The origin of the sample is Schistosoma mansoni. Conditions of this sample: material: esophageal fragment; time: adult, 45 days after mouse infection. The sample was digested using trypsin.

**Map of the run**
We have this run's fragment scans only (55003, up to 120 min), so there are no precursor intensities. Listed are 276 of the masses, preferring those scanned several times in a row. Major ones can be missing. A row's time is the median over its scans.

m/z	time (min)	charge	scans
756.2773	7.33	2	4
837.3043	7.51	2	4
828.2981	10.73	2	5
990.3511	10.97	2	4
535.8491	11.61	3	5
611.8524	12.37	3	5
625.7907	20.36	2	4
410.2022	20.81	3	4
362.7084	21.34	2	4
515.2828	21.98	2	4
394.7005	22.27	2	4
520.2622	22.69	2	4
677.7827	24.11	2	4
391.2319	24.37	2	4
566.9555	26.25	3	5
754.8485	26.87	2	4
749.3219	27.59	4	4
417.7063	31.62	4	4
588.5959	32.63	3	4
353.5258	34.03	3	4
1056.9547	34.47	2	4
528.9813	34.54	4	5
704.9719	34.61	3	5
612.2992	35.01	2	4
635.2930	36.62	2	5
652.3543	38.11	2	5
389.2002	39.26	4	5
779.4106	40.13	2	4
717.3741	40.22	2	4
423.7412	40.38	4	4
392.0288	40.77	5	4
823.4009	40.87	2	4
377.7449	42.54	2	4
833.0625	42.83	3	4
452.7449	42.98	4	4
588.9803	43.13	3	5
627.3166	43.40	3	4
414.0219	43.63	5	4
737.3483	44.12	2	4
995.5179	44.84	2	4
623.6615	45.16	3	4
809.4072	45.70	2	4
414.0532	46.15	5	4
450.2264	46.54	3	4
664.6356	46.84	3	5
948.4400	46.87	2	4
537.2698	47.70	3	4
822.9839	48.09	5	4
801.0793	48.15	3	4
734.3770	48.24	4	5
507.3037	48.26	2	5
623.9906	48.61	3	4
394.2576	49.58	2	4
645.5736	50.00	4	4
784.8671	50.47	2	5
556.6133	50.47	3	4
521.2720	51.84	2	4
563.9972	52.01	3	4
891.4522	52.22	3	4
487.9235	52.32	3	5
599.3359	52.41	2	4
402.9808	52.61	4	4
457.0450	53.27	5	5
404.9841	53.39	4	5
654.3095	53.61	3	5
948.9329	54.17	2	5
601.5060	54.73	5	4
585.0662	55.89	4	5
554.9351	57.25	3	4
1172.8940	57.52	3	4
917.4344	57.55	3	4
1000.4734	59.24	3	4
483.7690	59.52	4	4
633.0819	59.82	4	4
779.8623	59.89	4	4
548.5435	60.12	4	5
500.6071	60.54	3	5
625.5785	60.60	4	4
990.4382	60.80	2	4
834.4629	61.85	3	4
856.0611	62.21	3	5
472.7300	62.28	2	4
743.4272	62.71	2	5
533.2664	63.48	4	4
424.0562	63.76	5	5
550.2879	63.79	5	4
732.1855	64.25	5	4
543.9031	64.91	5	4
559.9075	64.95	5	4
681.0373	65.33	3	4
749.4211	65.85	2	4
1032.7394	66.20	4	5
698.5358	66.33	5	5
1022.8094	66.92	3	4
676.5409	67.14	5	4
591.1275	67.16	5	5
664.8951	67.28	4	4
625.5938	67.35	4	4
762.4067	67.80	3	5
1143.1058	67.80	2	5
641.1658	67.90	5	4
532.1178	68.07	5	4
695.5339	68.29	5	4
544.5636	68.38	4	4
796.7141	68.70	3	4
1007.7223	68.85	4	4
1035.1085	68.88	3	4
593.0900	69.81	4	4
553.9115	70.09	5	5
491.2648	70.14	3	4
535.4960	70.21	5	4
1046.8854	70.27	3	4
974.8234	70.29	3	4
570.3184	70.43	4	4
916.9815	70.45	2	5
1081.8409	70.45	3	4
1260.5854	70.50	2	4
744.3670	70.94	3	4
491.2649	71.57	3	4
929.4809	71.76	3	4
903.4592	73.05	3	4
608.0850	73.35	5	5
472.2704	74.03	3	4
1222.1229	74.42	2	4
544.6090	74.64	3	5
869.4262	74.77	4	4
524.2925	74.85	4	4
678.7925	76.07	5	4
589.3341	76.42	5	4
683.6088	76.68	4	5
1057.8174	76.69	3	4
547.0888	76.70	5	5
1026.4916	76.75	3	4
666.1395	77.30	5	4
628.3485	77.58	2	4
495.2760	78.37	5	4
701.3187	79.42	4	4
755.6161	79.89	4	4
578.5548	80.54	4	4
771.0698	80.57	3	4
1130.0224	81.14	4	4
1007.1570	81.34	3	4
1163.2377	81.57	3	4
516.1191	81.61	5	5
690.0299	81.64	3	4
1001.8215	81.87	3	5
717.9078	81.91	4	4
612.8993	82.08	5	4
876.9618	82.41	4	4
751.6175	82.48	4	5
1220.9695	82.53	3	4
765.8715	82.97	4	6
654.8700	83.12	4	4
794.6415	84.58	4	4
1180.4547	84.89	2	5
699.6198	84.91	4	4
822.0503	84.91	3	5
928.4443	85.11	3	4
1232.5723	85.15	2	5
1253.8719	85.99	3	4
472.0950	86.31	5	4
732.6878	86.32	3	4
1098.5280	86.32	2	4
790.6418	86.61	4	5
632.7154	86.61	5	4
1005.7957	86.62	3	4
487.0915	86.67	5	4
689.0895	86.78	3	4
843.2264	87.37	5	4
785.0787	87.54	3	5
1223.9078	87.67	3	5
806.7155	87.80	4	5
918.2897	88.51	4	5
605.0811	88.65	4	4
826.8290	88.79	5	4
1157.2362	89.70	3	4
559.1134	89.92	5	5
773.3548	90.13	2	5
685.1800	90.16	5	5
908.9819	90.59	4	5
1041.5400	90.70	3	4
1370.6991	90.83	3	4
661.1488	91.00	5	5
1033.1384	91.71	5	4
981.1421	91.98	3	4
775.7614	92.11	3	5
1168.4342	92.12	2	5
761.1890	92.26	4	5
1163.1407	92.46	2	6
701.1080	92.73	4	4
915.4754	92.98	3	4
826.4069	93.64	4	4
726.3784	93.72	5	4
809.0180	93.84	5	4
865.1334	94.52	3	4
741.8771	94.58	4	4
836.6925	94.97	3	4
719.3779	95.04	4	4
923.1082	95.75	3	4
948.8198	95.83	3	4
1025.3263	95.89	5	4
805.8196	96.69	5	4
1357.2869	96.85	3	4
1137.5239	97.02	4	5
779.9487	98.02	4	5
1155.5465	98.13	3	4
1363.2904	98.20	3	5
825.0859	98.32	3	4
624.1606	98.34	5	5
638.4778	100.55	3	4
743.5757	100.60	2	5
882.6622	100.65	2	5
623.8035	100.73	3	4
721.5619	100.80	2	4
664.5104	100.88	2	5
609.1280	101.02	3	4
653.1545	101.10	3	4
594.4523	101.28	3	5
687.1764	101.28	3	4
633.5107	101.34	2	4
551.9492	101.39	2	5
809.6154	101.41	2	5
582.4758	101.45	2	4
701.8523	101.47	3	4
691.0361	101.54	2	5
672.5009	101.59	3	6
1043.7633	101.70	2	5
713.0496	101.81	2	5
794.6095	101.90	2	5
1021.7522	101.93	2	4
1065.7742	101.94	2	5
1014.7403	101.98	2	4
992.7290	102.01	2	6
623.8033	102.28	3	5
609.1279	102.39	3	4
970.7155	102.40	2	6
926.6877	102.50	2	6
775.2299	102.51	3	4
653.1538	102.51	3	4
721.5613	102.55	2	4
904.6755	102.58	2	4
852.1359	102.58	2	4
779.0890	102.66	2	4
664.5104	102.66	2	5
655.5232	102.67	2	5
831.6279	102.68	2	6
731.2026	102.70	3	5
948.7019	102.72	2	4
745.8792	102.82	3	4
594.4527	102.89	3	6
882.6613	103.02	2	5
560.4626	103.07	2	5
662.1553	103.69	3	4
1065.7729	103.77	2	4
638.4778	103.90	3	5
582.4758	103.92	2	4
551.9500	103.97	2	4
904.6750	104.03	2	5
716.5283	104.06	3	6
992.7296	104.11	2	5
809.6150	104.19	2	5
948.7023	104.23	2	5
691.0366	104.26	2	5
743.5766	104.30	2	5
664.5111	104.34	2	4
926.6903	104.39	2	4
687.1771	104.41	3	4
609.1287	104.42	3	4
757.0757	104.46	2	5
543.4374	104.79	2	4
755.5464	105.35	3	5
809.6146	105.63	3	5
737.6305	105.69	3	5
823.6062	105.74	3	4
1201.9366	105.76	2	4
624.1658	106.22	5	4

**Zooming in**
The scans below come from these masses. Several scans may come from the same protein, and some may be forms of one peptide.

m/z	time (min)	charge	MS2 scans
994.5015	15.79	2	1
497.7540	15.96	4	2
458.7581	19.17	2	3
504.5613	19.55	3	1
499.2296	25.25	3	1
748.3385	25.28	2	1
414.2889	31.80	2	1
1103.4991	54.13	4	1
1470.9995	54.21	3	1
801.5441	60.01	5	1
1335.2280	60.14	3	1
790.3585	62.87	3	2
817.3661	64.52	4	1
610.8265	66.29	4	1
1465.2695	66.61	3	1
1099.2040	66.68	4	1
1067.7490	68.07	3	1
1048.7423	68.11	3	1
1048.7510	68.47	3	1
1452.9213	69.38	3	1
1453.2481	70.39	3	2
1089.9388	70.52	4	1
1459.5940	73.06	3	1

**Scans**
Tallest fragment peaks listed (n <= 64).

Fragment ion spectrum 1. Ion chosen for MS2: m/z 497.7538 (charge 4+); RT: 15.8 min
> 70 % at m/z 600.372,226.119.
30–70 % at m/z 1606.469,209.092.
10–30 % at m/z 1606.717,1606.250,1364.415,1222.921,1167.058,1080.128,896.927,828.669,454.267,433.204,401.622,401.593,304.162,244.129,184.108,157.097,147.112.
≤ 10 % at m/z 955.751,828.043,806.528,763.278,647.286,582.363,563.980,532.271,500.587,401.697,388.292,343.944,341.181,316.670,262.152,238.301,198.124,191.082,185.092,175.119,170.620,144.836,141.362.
Sequences that fit:
#1 DKPSSTHHQQNQPDKLK, probability 90%
Fragment annotation: 147.112: y1+, 226.119: b2-H2O+, 244.129: b2+, 341.181: b3+, 388.292: y3+, 454.267: int. PDKL, 582.363: y5-H2O+, 600.372: y5+, 647.286: int. PSSTHH

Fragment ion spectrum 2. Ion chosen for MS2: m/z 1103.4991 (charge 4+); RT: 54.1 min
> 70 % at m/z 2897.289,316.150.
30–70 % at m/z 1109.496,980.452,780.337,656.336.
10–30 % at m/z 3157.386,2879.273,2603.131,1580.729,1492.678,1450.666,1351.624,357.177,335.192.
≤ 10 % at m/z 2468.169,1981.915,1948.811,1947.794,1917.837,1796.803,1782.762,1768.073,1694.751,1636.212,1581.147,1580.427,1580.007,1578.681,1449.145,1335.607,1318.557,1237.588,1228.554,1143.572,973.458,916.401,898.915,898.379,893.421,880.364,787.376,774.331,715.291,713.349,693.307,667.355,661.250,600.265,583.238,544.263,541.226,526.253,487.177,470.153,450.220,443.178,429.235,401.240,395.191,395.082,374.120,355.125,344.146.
Sequences that fit:
#1 SLDIDQNELLDEEPETDESEKSVTDEVNKESISNEDSTK, probability 90%
Fragment annotation: 316.150: b3+, 335.192: y3+, 344.146: int. DID, 357.177: int. IDQ, 374.120: int. DEE, 401.240: a4+, 429.235: b4+, 443.178: int. PETD, 450.220: y4+, 487.177: int. DQNE, 526.253: b5-H2O+, 544.263: b5+, 693.307: y6+, 780.337: y7+, 893.421: y8+, 898.379: b8-NH3+, 980.452: y9+, 1109.496: y10+, 1237.588: y11+, 1351.624: y12+, 1449.145: y26++, 1578.681: b28-H2O++, 1981.915: y18+, 2879.273: y26-H2O+, 2897.289: y26+, 3157.386: b28-NH3+

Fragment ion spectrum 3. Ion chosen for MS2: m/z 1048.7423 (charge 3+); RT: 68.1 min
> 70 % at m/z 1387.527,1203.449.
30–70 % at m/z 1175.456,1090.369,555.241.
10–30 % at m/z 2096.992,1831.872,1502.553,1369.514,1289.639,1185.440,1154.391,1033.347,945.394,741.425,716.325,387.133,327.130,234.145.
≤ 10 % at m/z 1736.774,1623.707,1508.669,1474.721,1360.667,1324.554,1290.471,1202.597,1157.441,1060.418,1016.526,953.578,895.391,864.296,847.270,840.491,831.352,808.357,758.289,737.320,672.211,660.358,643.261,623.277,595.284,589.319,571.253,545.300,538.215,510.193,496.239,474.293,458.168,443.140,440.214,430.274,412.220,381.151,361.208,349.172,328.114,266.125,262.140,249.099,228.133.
Sequences that fit:
#1 GWFDHDC[Carbamidomethyl]DGIPDNLDPDDDNDGYFDSK, probability 99%
Fragment annotation: 228.133: int. NL, 234.145: y2+, 327.130: int. PDN, 328.114: int. DPD, 349.172: y3+, 440.214: int. IPDN, 443.140: int. DPDD, 496.239: y4+, 555.241: int. PDNLD, 643.261: b5+, 672.211: int. PDDDND, 716.325: y6+, 758.289: b6+, 831.352: y7+, 945.394: y8+, 1033.347: b8+, 1060.418: y9+, 1090.369: b9+, 1157.441: b20++, 1175.456: y10+, 1185.440: b10-H2O+, 1203.449: b10+, 1290.471: y11+, 1369.514: y12-H2O+, 1387.527: y12+, 1502.553: y13+
Probable second peptide in the scan: C[Carbamidomethyl]PEALFQPSFLGM[Oxidation]ESAGVHETTFNSIMK (3+, m/z 1048.82): 387.133: b3+, 458.168: b4+, 571.253: b5+, 1623.707: b14+

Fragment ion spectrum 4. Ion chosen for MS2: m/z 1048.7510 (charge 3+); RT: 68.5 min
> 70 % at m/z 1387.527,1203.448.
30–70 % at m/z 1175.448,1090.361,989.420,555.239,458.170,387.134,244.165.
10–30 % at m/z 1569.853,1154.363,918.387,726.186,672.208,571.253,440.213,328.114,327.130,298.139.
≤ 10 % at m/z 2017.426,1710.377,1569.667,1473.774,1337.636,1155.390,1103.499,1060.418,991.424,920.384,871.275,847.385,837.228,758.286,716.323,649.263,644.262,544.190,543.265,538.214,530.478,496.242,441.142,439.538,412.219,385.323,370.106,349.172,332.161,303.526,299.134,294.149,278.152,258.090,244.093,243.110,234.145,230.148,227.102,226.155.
The same precursor as scan 3 and at about the same time. Recurring here: scan 3's b10+, y2+, y3+, y4+, y6+, y9+, y10+ and y12+.
Sequences that fit:
#1 GWFDHDC[Carbamidomethyl]DGIPDNLDPDDDNDGYFDSK, probability 90%
Fragment annotation: 234.145: y2+, 327.130: int. PDN, 328.114: int. DPD, 349.172: y3+, 440.213: int. IPDN, 496.242: y4+, 555.239: int. PDNLD, 672.208: int. PDDDND, 716.323: y6+, 758.286: b6+, 1060.418: y9+, 1090.361: b9+, 1175.448: y10+, 1203.448: b10+, 1387.527: y12+

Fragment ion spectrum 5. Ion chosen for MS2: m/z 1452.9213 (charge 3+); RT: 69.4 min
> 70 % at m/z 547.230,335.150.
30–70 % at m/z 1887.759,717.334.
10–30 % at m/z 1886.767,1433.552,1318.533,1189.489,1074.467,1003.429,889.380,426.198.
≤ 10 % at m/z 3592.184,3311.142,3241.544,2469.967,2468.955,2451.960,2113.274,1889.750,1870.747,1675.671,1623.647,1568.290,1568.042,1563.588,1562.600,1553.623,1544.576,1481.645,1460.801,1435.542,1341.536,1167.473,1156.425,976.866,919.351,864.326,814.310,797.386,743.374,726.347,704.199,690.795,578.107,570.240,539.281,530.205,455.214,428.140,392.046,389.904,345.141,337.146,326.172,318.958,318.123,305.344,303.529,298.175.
Sequences that fit:
#1 TQDSDWDGLLNHVDEDDDNDGIPDIEDEDANGDGIPDC[Carbamidomethyl]R, probability 90%
Fragment annotation: 318.123: y2-NH3+, 326.172: int. IPD, 335.150: y2+, 345.141: b3+, 455.214: int. PDIE, 530.205: y4-NH3+, 547.230: y4+, 570.240: int. PDIED, 717.334: y6+, 889.380: y8+, 1003.429: y9+, 1074.467: y10+, 1189.489: y11+, 1318.533: y12+, 1341.536: b24++, 1433.552: y13+, 1544.576: y14-H2O+, 1562.600: y14+, 1675.671: y15+, 1870.747: y17-NH3+, 1887.759: y17+, 2451.960: b22-H2O+, 2469.967: b22+

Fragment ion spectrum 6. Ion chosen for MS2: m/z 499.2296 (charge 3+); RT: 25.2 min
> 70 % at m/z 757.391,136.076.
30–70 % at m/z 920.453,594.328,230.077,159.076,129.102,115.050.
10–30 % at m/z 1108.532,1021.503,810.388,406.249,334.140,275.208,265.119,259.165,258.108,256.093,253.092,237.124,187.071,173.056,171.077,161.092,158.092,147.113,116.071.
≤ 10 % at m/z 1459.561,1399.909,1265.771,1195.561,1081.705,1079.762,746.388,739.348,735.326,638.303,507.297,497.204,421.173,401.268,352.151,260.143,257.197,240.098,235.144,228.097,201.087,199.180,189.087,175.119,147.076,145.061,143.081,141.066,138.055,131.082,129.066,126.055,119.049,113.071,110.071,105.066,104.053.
Sequences that fit:
#1 GGDASSTYYSTMKK, probability 99%
Fragment annotation: 104.053: immonium M, 115.050: b2+, 129.102: y1-H2O+, 131.082: int. AS-CO, 136.076: immonium Y, 141.066: int. AS-H2O, 145.061: int. GD-CO, 147.113: y1+, 159.076: int. AS, 161.092: int. ST-CO, 171.077: int. ST-H2O, 173.056: int. GD, 187.071: int. DA, 189.087: int. ST, 230.077: b3+, 237.124: int. TY-CO, 257.197: y2-H2O+, 260.143: int. MK, 265.119: int. TY, 275.208: y2+, 334.140: int. STY-H2O, 352.151: int. STY, 406.249: y3+, 507.297: y4+, 594.328: y5+, 757.391: y6+, 920.453: y7+, 1021.503: y8+, 1108.532: y9+, 1195.561: y10+

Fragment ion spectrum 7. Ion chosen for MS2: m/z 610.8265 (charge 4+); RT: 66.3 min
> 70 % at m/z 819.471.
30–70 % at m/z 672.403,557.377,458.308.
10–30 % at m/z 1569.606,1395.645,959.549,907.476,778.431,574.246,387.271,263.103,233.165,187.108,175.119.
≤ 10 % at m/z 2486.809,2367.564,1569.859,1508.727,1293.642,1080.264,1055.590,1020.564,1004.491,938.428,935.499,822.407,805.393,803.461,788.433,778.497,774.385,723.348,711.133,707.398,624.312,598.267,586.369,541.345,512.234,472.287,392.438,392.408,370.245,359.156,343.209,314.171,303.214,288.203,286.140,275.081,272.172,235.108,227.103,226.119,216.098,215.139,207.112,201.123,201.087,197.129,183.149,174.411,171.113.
Sequences that fit:
#1 TNKDDPTISHTANLLFDVAVLR, probability 99%
Fragment annotation: 171.113: int. VA, 175.119: y1+, 197.129: int. TI-H2O, 201.123: int. IS, 215.139: int. TI, 216.098: b2+, 235.108: int. FD-CO, 263.103: int. FD, 286.140: int. DVA, 288.203: y2+, 359.156: int. KDD, 370.245: y3-NH3+, 387.271: y3+, 458.308: y4+, 557.377: y5+, 574.246: b5+, 672.403: y6+, 778.431: y14++, 819.471: y7+, 1395.645: b13+, 1508.727: b14+

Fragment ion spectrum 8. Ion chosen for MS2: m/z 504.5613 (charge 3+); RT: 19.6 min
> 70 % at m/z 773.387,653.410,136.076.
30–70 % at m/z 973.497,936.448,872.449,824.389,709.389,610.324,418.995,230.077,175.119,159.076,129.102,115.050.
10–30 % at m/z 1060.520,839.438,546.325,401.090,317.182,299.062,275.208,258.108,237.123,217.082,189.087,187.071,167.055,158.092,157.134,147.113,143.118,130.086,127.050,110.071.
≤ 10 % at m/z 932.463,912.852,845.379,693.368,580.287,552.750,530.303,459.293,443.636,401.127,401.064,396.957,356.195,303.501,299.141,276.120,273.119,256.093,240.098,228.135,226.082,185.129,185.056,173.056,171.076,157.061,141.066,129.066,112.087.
Compared with scan 6, the neutral mass is about 16.00 Da heavier. The peaks in common include that scan's b2+, b3+, y1+ and y2+. Shifted by that mass: that scan's y5+ to 610.324, y6+ to 773.387, y7+ to 936.448.
Sequences that fit:
#1 GGDASSTYYSTM[Oxidation]KK, probability 99%
Fragment annotation: 115.050: b2+, 129.102: y1-H2O+, 130.086: y1-NH3+, 136.076: immonium Y, 147.113: y1+, 230.077: b3+, 258.108: int. SST-H2O, 275.208: y2+, 276.120: int. SST, 459.293: y4-CH4SO+, 546.325: y5-CH4SO+, 610.324: y5+, 709.389: y6-CH4SO+, 773.387: y6+, 872.449: y7-CH4SO+, 936.448: y7+, 973.497: y8-CH4SO+

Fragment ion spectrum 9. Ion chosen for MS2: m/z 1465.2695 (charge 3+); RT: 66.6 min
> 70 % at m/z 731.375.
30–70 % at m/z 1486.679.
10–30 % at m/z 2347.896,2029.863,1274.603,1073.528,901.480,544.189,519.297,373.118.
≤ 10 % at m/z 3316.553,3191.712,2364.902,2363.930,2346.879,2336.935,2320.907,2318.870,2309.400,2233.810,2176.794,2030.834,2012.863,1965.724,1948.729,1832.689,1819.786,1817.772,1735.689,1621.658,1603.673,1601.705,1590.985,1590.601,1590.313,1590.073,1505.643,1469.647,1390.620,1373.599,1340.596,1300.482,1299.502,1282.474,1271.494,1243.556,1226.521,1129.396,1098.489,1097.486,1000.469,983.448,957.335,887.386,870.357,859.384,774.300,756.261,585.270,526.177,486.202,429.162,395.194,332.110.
Sequences that fit:
#1 QDSDRDGILNEFDDDDDNDGIPDSEDPDSNGDGIPDC[Carbamidomethyl]IVK, probability 90%
Fragment annotation: 332.110: int. DSE, 373.118: int. PDC[Carbamidomethyl], 429.162: int. PDSE, 486.202: int. IPDC[Carbamidomethyl], 519.297: y4+, 544.189: int. PDSED, 585.270: int. PDC[Carbamidomethyl]IV, 731.375: y6+, 774.300: b7+, 859.384: a8+, 870.357: b8-NH3+, 887.386: b8+, 901.480: y8+, 983.448: b9-NH3+, 1000.469: b9+, 1073.528: y10+, 1097.486: b10-NH3+, 1098.489: b10-NH3+ iso1, 1226.521: b11-NH3+, 1243.556: b11+, 1274.603: y12+, 1373.599: b12-NH3+, 1390.620: b12+, 1469.647: y14-NH3+, 1486.679: y14+, 1505.643: b13+, 1601.705: y15+, 1735.689: b15+, 1817.772: y17+, 1948.729: b17-NH3+, 2029.863: y19+, 2176.794: b19-H2O+, 2233.810: b20-H2O+, 2347.896: b21-NH3+

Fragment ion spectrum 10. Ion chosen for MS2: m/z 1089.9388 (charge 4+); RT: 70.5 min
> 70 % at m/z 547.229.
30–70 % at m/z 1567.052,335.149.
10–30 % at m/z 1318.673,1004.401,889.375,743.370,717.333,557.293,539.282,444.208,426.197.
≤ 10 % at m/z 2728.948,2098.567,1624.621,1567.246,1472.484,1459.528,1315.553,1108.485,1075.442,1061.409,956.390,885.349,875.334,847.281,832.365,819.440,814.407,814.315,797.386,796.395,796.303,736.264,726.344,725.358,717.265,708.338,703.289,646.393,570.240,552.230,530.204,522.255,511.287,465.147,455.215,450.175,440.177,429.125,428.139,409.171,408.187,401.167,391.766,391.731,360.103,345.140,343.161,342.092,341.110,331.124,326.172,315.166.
Same neutral mass as scan 5, at another charge. Recurring here: scan 5's b3+, y2+, y4+, y6+ and y8+.
Sequences that fit:
#1 TQDSDWDGLLNHVDEDDDNDGIPDIEDEDANGDGIPDC[Carbamidomethyl]R, probability 60%
Fragment annotation: 326.172: int. IPD, 331.124: int. QDS, 335.149: y2+, 342.092: int. DED-H2O, 345.140: b3+, 360.103: int. DED, 450.175: y3+, 455.215: int. PDIE, 530.204: y4-NH3+, 547.229: y4+, 570.240: int. PDIED, 717.333: y6+, 832.365: y7+, 889.375: y8+
Probable second peptide in the scan: DNLTLWASDQTAEGDVENDS (2+, m/z 1090.46): 343.161: b3+, 444.208: b4+, 557.293: b5+, 743.370: b6+, 814.407: b7+

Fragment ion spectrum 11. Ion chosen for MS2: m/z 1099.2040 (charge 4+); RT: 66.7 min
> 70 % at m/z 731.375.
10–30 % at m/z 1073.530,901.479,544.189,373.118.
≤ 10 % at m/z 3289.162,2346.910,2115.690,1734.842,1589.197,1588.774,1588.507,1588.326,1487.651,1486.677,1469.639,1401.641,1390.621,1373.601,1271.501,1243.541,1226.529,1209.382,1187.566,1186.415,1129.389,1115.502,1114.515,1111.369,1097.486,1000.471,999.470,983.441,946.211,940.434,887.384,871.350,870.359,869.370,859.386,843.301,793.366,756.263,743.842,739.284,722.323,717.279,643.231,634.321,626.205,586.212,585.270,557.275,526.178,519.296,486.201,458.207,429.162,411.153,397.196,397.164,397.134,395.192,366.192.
Same neutral mass as scan 9, at another charge and at about the same time. The peaks in common include that scan's b9+, b11+, b12+, y4+, y6+, y8+, y10+ and y14+.
Sequences that fit:
#1 QDSDRDGILNEFDDDDDNDGIPDSEDPDSNGDGIPDC[Carbamidomethyl]IVK, probability 90%
Fragment annotation: 366.192: y6++, 373.118: int. PDC[Carbamidomethyl], 429.162: int. PDSE, 486.201: int. IPDC[Carbamidomethyl], 519.296: y4+, 544.189: int. PDSED, 585.270: int. PDC[Carbamidomethyl]IV, 586.212: int. PDSNGD, 634.321: y5+, 717.279: b6+, 731.375: y6+, 743.842: y14++, 859.386: a8+, 869.370: b8-H2O+, 870.359: b8-NH3+, 887.384: b8+, 901.479: y8+, 983.441: b9-NH3+, 999.470: y9-NH3+, 1000.471: b9+, 1073.530: y10+, 1097.486: b10-NH3+, 1114.515: b10+, 1187.566: y11+, 1226.529: b11-NH3+, 1243.541: b11+, 1373.601: b12-NH3+, 1390.621: b12+, 1469.639: y14-NH3+, 1486.677: y14+, 1487.651: b13-H2O+, 2346.910: b21-H2O+

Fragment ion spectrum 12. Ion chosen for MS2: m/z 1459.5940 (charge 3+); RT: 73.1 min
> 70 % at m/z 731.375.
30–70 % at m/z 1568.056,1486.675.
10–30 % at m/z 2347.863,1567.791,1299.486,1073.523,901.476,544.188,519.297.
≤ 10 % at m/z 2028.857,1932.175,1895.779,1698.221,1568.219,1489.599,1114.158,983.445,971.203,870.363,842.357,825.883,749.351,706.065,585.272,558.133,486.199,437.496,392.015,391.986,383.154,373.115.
Against scan 9, the neutral mass is about 17.03 Da lighter. The peaks in common include scan 9's y4+, y6+, y8+, y10+ and y14+. Moved by the same mass: scan 9's b8+ to 870.363, b9+ to 983.445.
Sequences that fit:
#1 [Gln->pyro-Glu]-QDSDRDGILNEFDDDDDNDGIPDSEDPDSNGDGIPDC[Carbamidomethyl]IVK, probability 60%
Fragment annotation: 373.115: int. PDC[Carbamidomethyl], 486.199: int. IPDC[Carbamidomethyl], 519.297: y4+, 544.188: int. PDSED, 585.272: int. PDC[Carbamidomethyl]IV, 731.375: y6+, 842.357: a8+, 870.363: b8+, 901.476: y8+, 983.445: b9+, 1073.523: y10+, 1486.675: y14+, 2347.863: b21+

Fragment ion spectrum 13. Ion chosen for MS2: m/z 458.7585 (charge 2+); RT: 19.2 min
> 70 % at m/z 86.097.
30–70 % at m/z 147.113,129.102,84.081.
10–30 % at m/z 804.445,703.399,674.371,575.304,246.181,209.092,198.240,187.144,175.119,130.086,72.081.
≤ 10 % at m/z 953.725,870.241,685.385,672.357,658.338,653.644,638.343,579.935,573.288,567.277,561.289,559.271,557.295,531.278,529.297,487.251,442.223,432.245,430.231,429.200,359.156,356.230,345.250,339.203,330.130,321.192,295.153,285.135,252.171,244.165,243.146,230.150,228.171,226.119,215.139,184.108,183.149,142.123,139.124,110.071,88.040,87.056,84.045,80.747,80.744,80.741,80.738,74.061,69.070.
Sequences that fit:
#1 NKLEADVK, probability 98%
Fragment annotation: 72.081: immonium V, 84.045: immonium E-H2O, 84.081: immonium K-NH3, 86.097: immonium L/I, 87.056: a1+, 88.040: immonium D, 129.102: y1-H2O+, 130.086: y1-NH3+, 147.113: y1+, 226.119: b2-NH3+, 228.171: y2-H2O+, 243.146: b2+, 246.181: y2+, 339.203: b3-NH3+, 356.230: b3+, 429.200: int. LEAD, 432.245: y4+, 561.289: y5+, 674.371: y6+

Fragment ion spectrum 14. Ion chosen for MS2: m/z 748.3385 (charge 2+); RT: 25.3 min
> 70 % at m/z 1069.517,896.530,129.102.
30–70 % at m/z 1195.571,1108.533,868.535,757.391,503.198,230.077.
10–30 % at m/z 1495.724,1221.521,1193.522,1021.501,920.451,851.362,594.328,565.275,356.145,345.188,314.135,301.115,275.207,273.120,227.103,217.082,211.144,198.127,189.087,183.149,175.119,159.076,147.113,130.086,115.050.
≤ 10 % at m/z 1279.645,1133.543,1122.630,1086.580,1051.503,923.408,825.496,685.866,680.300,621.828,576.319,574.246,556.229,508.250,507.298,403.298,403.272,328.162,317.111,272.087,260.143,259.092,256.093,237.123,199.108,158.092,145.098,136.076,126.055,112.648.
The same neutral mass as scan 6, at another charge and at about the same time. Recurring here: scan 6's y2+, y4+, y5+, y6+, y7+, y8+, y9+ and y10+.
Sequences that fit:
#1 GGDASSTYYSTMKK, probability 99%
Fragment annotation: 115.050: b2+, 129.102: y1-H2O+, 130.086: y1-NH3+, 136.076: immonium Y, 147.113: y1+, 230.077: b3+, 273.120: a4+, 275.207: y2+, 301.115: b4+, 507.298: y4+, 576.319: y5-H2O+, 594.328: y5+, 757.391: y6+, 920.451: y7+, 1021.501: y8+, 1108.533: y9+, 1195.571: y10+

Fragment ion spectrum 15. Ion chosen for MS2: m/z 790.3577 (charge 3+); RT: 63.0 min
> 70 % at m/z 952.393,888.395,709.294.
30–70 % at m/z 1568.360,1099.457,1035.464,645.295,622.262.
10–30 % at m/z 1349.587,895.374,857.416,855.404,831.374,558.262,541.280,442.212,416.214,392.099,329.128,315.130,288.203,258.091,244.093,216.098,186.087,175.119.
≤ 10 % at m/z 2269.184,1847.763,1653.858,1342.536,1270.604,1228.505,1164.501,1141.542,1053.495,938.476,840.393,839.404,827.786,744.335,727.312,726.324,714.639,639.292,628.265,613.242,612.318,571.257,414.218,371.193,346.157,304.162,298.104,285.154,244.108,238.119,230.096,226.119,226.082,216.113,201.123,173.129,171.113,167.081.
Sequences that fit:
#1 LSNTPC[Carbamidomethyl]ALVANEFGWSGNM[Oxidation]ER, probability 99%
Fragment annotation: 173.129: a2+, 175.119: y1+, 201.123: b2+, 285.154: int. VAN, 304.162: y2+, 315.130: int. ANE, 329.128: int. PC[Carbamidomethyl]A, 416.214: b4+, 442.212: int. PC[Carbamidomethyl]AL, 541.280: int. PC[Carbamidomethyl]ALV, 558.262: y5-CH4SO+, 612.318: int. PC[Carbamidomethyl]ALVA, 622.262: y5+, 645.295: y6-CH4SO+, 709.294: y6+, 726.324: b7-H2O+, 727.312: b7-NH3+, 744.335: b7+, 831.374: y7-CH4SO+, 839.404: b8-H2O+, 840.393: b8-NH3+, 857.416: b8+, 888.395: y8-CH4SO+, 895.374: y7+, 938.476: b9-H2O+, 952.393: y8+, 1035.464: y9-CH4SO+, 1099.457: y9+, 1164.501: y10-CH4SO+, 1228.505: y10+, 1270.604: b12+, 1342.536: y11+, 1349.587: y12-CH4SO+

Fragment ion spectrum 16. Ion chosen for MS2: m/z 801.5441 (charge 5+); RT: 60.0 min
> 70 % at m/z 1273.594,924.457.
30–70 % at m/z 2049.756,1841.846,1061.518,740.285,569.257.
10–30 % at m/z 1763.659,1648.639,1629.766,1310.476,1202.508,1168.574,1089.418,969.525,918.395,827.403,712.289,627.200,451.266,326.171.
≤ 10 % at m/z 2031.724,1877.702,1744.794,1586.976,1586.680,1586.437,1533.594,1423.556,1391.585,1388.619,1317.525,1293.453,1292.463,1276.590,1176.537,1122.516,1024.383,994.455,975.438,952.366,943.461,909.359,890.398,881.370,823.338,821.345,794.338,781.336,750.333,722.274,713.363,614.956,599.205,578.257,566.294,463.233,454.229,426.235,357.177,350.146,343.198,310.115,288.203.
Sequences that fit:
#1 DSDGDHIPDHIDTDDDNDGIPDLQDPDHPNFDYLR, probability 99%
Fragment annotation: 288.203: y2+, 310.115: int. GDH, 326.171: int. IPD, 350.146: int. PDH, 357.177: int. DLQ, 451.266: y3+, 454.229: int. PDLQ, 463.233: int. DHIP, 566.294: y4+, 569.257: int. PDLQD, 578.257: int. PDHID, 599.205: a6+, 627.200: b6+, 712.289: a7+, 713.363: y5+, 722.274: b7-H2O+, 740.285: b7+, 750.333: y12-NH3++, 827.403: y6+, 924.457: y7+, 952.366: b9+, 1061.518: y8+, 1089.418: b10+, 1176.537: y9+, 1202.508: b11+, 1273.594: y10+, 1317.525: b12+, 1388.619: y11+, 1533.594: b14+, 1629.766: y13+, 1648.639: b15+, 1744.794: y14+, 1763.659: b16+, 1841.846: y15+, 1877.702: b17+, 2031.724: b19-H2O+, 2049.756: b19+

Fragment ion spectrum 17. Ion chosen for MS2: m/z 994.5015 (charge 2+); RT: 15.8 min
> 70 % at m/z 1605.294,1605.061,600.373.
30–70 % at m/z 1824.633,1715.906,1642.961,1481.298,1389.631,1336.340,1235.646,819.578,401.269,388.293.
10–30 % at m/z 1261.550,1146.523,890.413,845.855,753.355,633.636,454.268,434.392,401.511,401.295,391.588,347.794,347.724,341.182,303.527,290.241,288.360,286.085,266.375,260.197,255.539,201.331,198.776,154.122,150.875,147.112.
Same neutral mass as scan 1, in a different charge state and at about the same time. The peaks in common include that scan's b3+, y1+, y3+ and y5+.
Sequences that fit:
#1 DKPSSTHHQQNQPDKLK, probability 99%
Fragment annotation: 147.112: y1+, 260.197: y2+, 341.182: b3+, 388.293: y3+, 454.268: int. PDKL, 600.373: y5+, 753.355: b7+, 890.413: b8+, 1146.523: b10+, 1235.646: y10+

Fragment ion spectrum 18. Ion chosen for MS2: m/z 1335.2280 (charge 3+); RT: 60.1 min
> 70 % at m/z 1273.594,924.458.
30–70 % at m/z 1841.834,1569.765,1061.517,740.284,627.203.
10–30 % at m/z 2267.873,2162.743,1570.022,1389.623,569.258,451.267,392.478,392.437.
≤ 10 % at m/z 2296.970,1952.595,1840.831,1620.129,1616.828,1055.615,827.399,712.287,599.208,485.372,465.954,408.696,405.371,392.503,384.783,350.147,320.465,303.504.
The same neutral mass as scan 16, in a different charge state and at about the same time. The peaks in common include that scan's b6+, b7+, y3+, y6+, y7+, y8+, y10+ and y15+.
Sequences that fit:
#1 DSDGDHIPDHIDTDDDNDGIPDLQDPDHPNFDYLR, probability 60%
Fragment annotation: 350.147: int. PDH, 451.267: y3+, 569.258: int. PDLQD, 599.208: a6+, 627.203: b6+, 712.287: a7+, 740.284: b7+, 827.399: y6+, 924.458: y7+, 1061.517: y8+, 1273.594: y10+, 1841.834: y15+

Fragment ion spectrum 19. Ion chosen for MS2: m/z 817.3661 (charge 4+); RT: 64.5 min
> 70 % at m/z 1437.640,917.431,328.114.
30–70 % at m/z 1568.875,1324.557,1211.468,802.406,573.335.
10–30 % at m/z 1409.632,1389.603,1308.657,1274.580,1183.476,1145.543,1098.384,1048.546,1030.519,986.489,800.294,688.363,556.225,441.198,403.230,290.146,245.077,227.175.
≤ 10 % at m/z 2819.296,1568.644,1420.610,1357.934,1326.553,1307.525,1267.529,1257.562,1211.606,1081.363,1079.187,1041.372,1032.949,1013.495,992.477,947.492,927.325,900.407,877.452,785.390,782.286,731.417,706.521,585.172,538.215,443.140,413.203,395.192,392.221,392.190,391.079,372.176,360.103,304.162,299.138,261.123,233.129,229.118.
Sequences that fit:
#1 IIGNINDHDC[Carbamidomethyl]DGIPDDIDEDIDNDGLLDR, probability 99%
Fragment annotation: 227.175: b2+, 229.118: int. DI, 245.077: int. DE, 290.146: y2+, 328.114: int. PDD, 360.103: int. DED, 403.230: y3+, 441.198: int. IPDD, 556.225: int. PDDID, 573.335: y5+, 688.363: y6+, 802.406: y7+, 877.452: b8+, 900.407: y8-NH3+, 917.431: y8+, 992.477: b9+, 1013.495: y9-NH3+, 1030.519: y9+, 1145.543: y10+, 1257.562: y11-NH3+, 1267.529: b11+, 1274.580: y11+, 1307.525: b12-NH3+, 1324.557: b12+, 1389.603: y12+, 1420.610: b13-NH3+, 1437.640: b13+
Probable second peptide in the scan: YYPYTESGLSWLR (2+, m/z 817.90): 731.417: y6+, 947.492: y8+, 1048.546: y9+, 1211.606: y10+, 1308.657: y11+

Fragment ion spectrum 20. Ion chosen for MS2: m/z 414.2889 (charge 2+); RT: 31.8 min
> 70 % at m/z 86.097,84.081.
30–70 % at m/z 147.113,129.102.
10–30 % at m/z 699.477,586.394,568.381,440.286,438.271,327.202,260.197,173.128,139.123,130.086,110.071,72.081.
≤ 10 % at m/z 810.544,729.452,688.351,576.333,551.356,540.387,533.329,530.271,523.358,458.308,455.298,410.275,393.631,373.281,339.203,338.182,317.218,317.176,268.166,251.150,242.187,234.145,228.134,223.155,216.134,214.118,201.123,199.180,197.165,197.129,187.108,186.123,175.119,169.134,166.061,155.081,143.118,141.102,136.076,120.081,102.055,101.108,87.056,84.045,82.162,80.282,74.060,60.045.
Sequences that fit:
#1 KLNVLIK, probability 99%
Fragment annotation: 72.081: immonium V, 84.081: immonium K-NH3, 86.097: immonium L/I, 87.056: immonium N, 101.108: a1+, 129.102: y1-H2O+, 130.086: y1-NH3+, 147.113: y1+, 242.187: b2+, 260.197: y2+, 327.202: int. LNV, 339.203: b3-NH3+, 373.281: y3+, 438.271: b4-NH3+, 440.286: int. LNVL, 455.298: b4+, 540.387: a5+, 551.356: b5-NH3+, 568.381: b5+, 586.394: y5+, 699.477: y6+

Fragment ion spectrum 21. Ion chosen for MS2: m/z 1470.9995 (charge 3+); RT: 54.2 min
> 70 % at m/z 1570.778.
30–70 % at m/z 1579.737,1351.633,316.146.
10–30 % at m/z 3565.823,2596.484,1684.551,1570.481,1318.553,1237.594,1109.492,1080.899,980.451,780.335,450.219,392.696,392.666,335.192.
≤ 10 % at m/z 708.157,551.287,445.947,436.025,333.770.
The same neutral mass as scan 2, at another charge and at about the same time. The peaks in common include that scan's b3+, y3+, y4+, y7+, y9+, y10+, y11+ and y12+.
Sequences that fit:
#1 SLDIDQNELLDEEPETDESEKSVTDEVNKESISNEDSTK, probability 60%
Fragment annotation: 316.146: b3+, 335.192: y3+, 450.219: y4+, 780.335: y7+, 980.451: y9+, 1109.492: y10+, 1237.594: y11+, 1351.633: y12+, 1579.737: y14+

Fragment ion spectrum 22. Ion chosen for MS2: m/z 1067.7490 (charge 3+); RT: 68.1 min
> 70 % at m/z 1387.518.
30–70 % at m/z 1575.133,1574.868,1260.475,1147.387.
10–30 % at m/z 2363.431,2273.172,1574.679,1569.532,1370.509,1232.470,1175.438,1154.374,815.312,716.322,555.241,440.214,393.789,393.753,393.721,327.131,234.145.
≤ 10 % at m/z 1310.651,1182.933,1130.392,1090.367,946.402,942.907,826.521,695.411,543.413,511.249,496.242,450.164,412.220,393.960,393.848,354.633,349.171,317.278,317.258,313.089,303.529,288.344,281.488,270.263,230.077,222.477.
Sequences that fit:
#1 [Carbamidomethyl]-GWFDHDC[Carbamidomethyl]DGIPDNLDPDDDNDGYFDSK, probability 30%
#2 GWFDH[Carbamidomethyl]DC[Carbamidomethyl]DGIPDNLDPDDDNDGYFDSK, probability 5%
The fragments leave the site open.
Fragment annotation for the leading candidate: 230.077: int. DN, 234.145: y2+, 327.131: int. PDN, 349.171: y3+, 440.214: int. IPDN, 450.164: int. NDGY, 496.242: y4+, 555.241: int. PDNLD, 716.322: y6+, 815.312: b6+, 1090.367: b8+, 1147.387: b9+, 1175.438: y10+, 1232.470: a10+, 1260.475: b10+, 1370.509: y12-NH3+, 1387.518: y12+

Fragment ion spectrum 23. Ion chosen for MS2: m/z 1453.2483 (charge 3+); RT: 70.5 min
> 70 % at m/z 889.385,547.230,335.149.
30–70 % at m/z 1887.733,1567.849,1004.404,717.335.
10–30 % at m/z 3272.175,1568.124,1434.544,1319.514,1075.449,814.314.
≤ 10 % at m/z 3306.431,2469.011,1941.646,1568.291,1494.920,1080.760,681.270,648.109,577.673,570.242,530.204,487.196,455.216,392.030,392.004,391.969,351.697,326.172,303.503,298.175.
Against scan 5, this peptide measures about 0.98 Da heavier. Shared peaks include that scan's y2+, y4+, y6+ and y8+. Shifted by that mass: scan 5's y9+ to 1004.404, y10+ to 1075.449, y12+ to 1319.514, y13+ to 1434.544.
Sequences that fit:
#1 TQDSDWDGLLNHVDEDDDNDGIPDIEDEDAN[Deamidated]GDGIPDC[Carbamidomethyl]R, probability 60%
Fragment annotation: 326.172: int. IPD, 335.149: y2+, 455.216: int. PDIE, 530.204: y4-NH3+, 547.230: y4+, 570.242: int. PDIED, 717.335: y6+, 889.385: y8+, 1004.404: y9+, 1075.449: y10+, 1319.514: y12+, 1434.544: y13+

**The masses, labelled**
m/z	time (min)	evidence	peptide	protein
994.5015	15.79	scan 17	DKPSSTHHQQNQPDKLK	HATPase_c domain-containing protein (A0A5K4FAB9)
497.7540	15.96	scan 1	DKPSSTHHQQNQPDKLK	HATPase_c domain-containing protein (A0A5K4FAB9)
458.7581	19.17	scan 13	NKLEADVK	HATPase_c domain-containing protein (A0A5K4FAB9)
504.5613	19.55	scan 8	GGDASSTYYSTM[Oxidation]KK	HATPase_c domain-containing protein (A0A5K4FAB9)
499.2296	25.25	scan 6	GGDASSTYYSTMKK	HATPase_c domain-containing protein (A0A5K4FAB9)
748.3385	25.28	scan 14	GGDASSTYYSTMKK	HATPase_c domain-containing protein (A0A5K4FAB9)
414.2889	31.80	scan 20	KLNVLIK	HATPase_c domain-containing protein (A0A5K4FAB9)
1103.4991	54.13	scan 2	SLDIDQNELLDEEPETDESEKSVTDEVNKESISNEDSTK	HATPase_c domain-containing protein (A0A5K4FAB9)
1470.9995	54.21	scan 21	SLDIDQNELLDEEPETDESEKSVTDEVNKESISNEDSTK (uncertain)	HATPase_c domain-containing protein (A0A5K4FAB9), if the peptide is right
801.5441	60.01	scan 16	DSDGDHIPDHIDTDDDNDGIPDLQDPDHPNFDYLR	HATPase_c domain-containing protein (A0A5K4FAB9)
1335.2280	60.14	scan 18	DSDGDHIPDHIDTDDDNDGIPDLQDPDHPNFDYLR (uncertain)	HATPase_c domain-containing protein (A0A5K4FAB9), if the peptide is right
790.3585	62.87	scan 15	LSNTPC[Carbamidomethyl]ALVANEFGWSGNM[Oxidation]ER	HATPase_c domain-containing protein (A0A5K4FAB9)
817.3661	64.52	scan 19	IIGNINDHDC[Carbamidomethyl]DGIPDDIDEDIDNDGLLDR	HATPase_c domain-containing protein (A0A5K4FAB9)
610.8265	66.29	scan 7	TNKDDPTISHTANLLFDVAVLR	HATPase_c domain-containing protein (A0A5K4FAB9)
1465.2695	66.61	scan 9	QDSDRDGILNEFDDDDDNDGIPDSEDPDSNGDGIPDC[Carbamidomethyl]IVK	HATPase_c domain-containing protein (A0A5K4FAB9)
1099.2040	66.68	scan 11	QDSDRDGILNEFDDDDDNDGIPDSEDPDSNGDGIPDC[Carbamidomethyl]IVK	HATPase_c domain-containing protein (A0A5K4FAB9)
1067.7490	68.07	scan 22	[Carbamidomethyl]-GWFDHDC[Carbamidomethyl]DGIPDNLDPDDDNDGYFDSK (only a guess)	HATPase_c domain-containing protein (A0A5K4FAB9), if the peptide is right
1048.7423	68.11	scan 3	GWFDHDC[Carbamidomethyl]DGIPDNLDPDDDNDGYFDSK	HATPase_c domain-containing protein (A0A5K4FAB9)
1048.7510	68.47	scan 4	GWFDHDC[Carbamidomethyl]DGIPDNLDPDDDNDGYFDSK	HATPase_c domain-containing protein (A0A5K4FAB9)
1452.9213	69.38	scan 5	TQDSDWDGLLNHVDEDDDNDGIPDIEDEDANGDGIPDC[Carbamidomethyl]R	HATPase_c domain-containing protein (A0A5K4FAB9)
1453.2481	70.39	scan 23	TQDSDWDGLLNHVDEDDDNDGIPDIEDEDAN[Deamidated]GDGIPDC[Carbamidomethyl]R (uncertain)	HATPase_c domain-containing protein (A0A5K4FAB9), if the peptide is right
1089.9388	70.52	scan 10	TQDSDWDGLLNHVDEDDDNDGIPDIEDEDANGDGIPDC[Carbamidomethyl]R (uncertain)	HATPase_c domain-containing protein (A0A5K4FAB9), if the peptide is right
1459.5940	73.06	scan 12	[Gln->pyro-Glu]-QDSDRDGILNEFDDDDDNDGIPDSEDPDSNGDGIPDC[Carbamidomethyl]IVK (uncertain)	HATPase_c domain-containing protein (A0A5K4FAB9), if the peptide is right

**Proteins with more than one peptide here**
- Scans 1, 2, 3, 4, 5, 6, 7, 8, 9, 11, 13, 14, 15, 16, 17, 19 and 20: 12 peptides of HATPase_c domain-containing protein (A0A5K4FAB9). These scans cover residues 631-651, 661-674, 687-715, 737-775, 1014-1021, 1328-1344, 1395-1462 and 1541-1642 of its 2600 residues. Scans 10, 12, 18, 21, 22 and 23 may belong here too.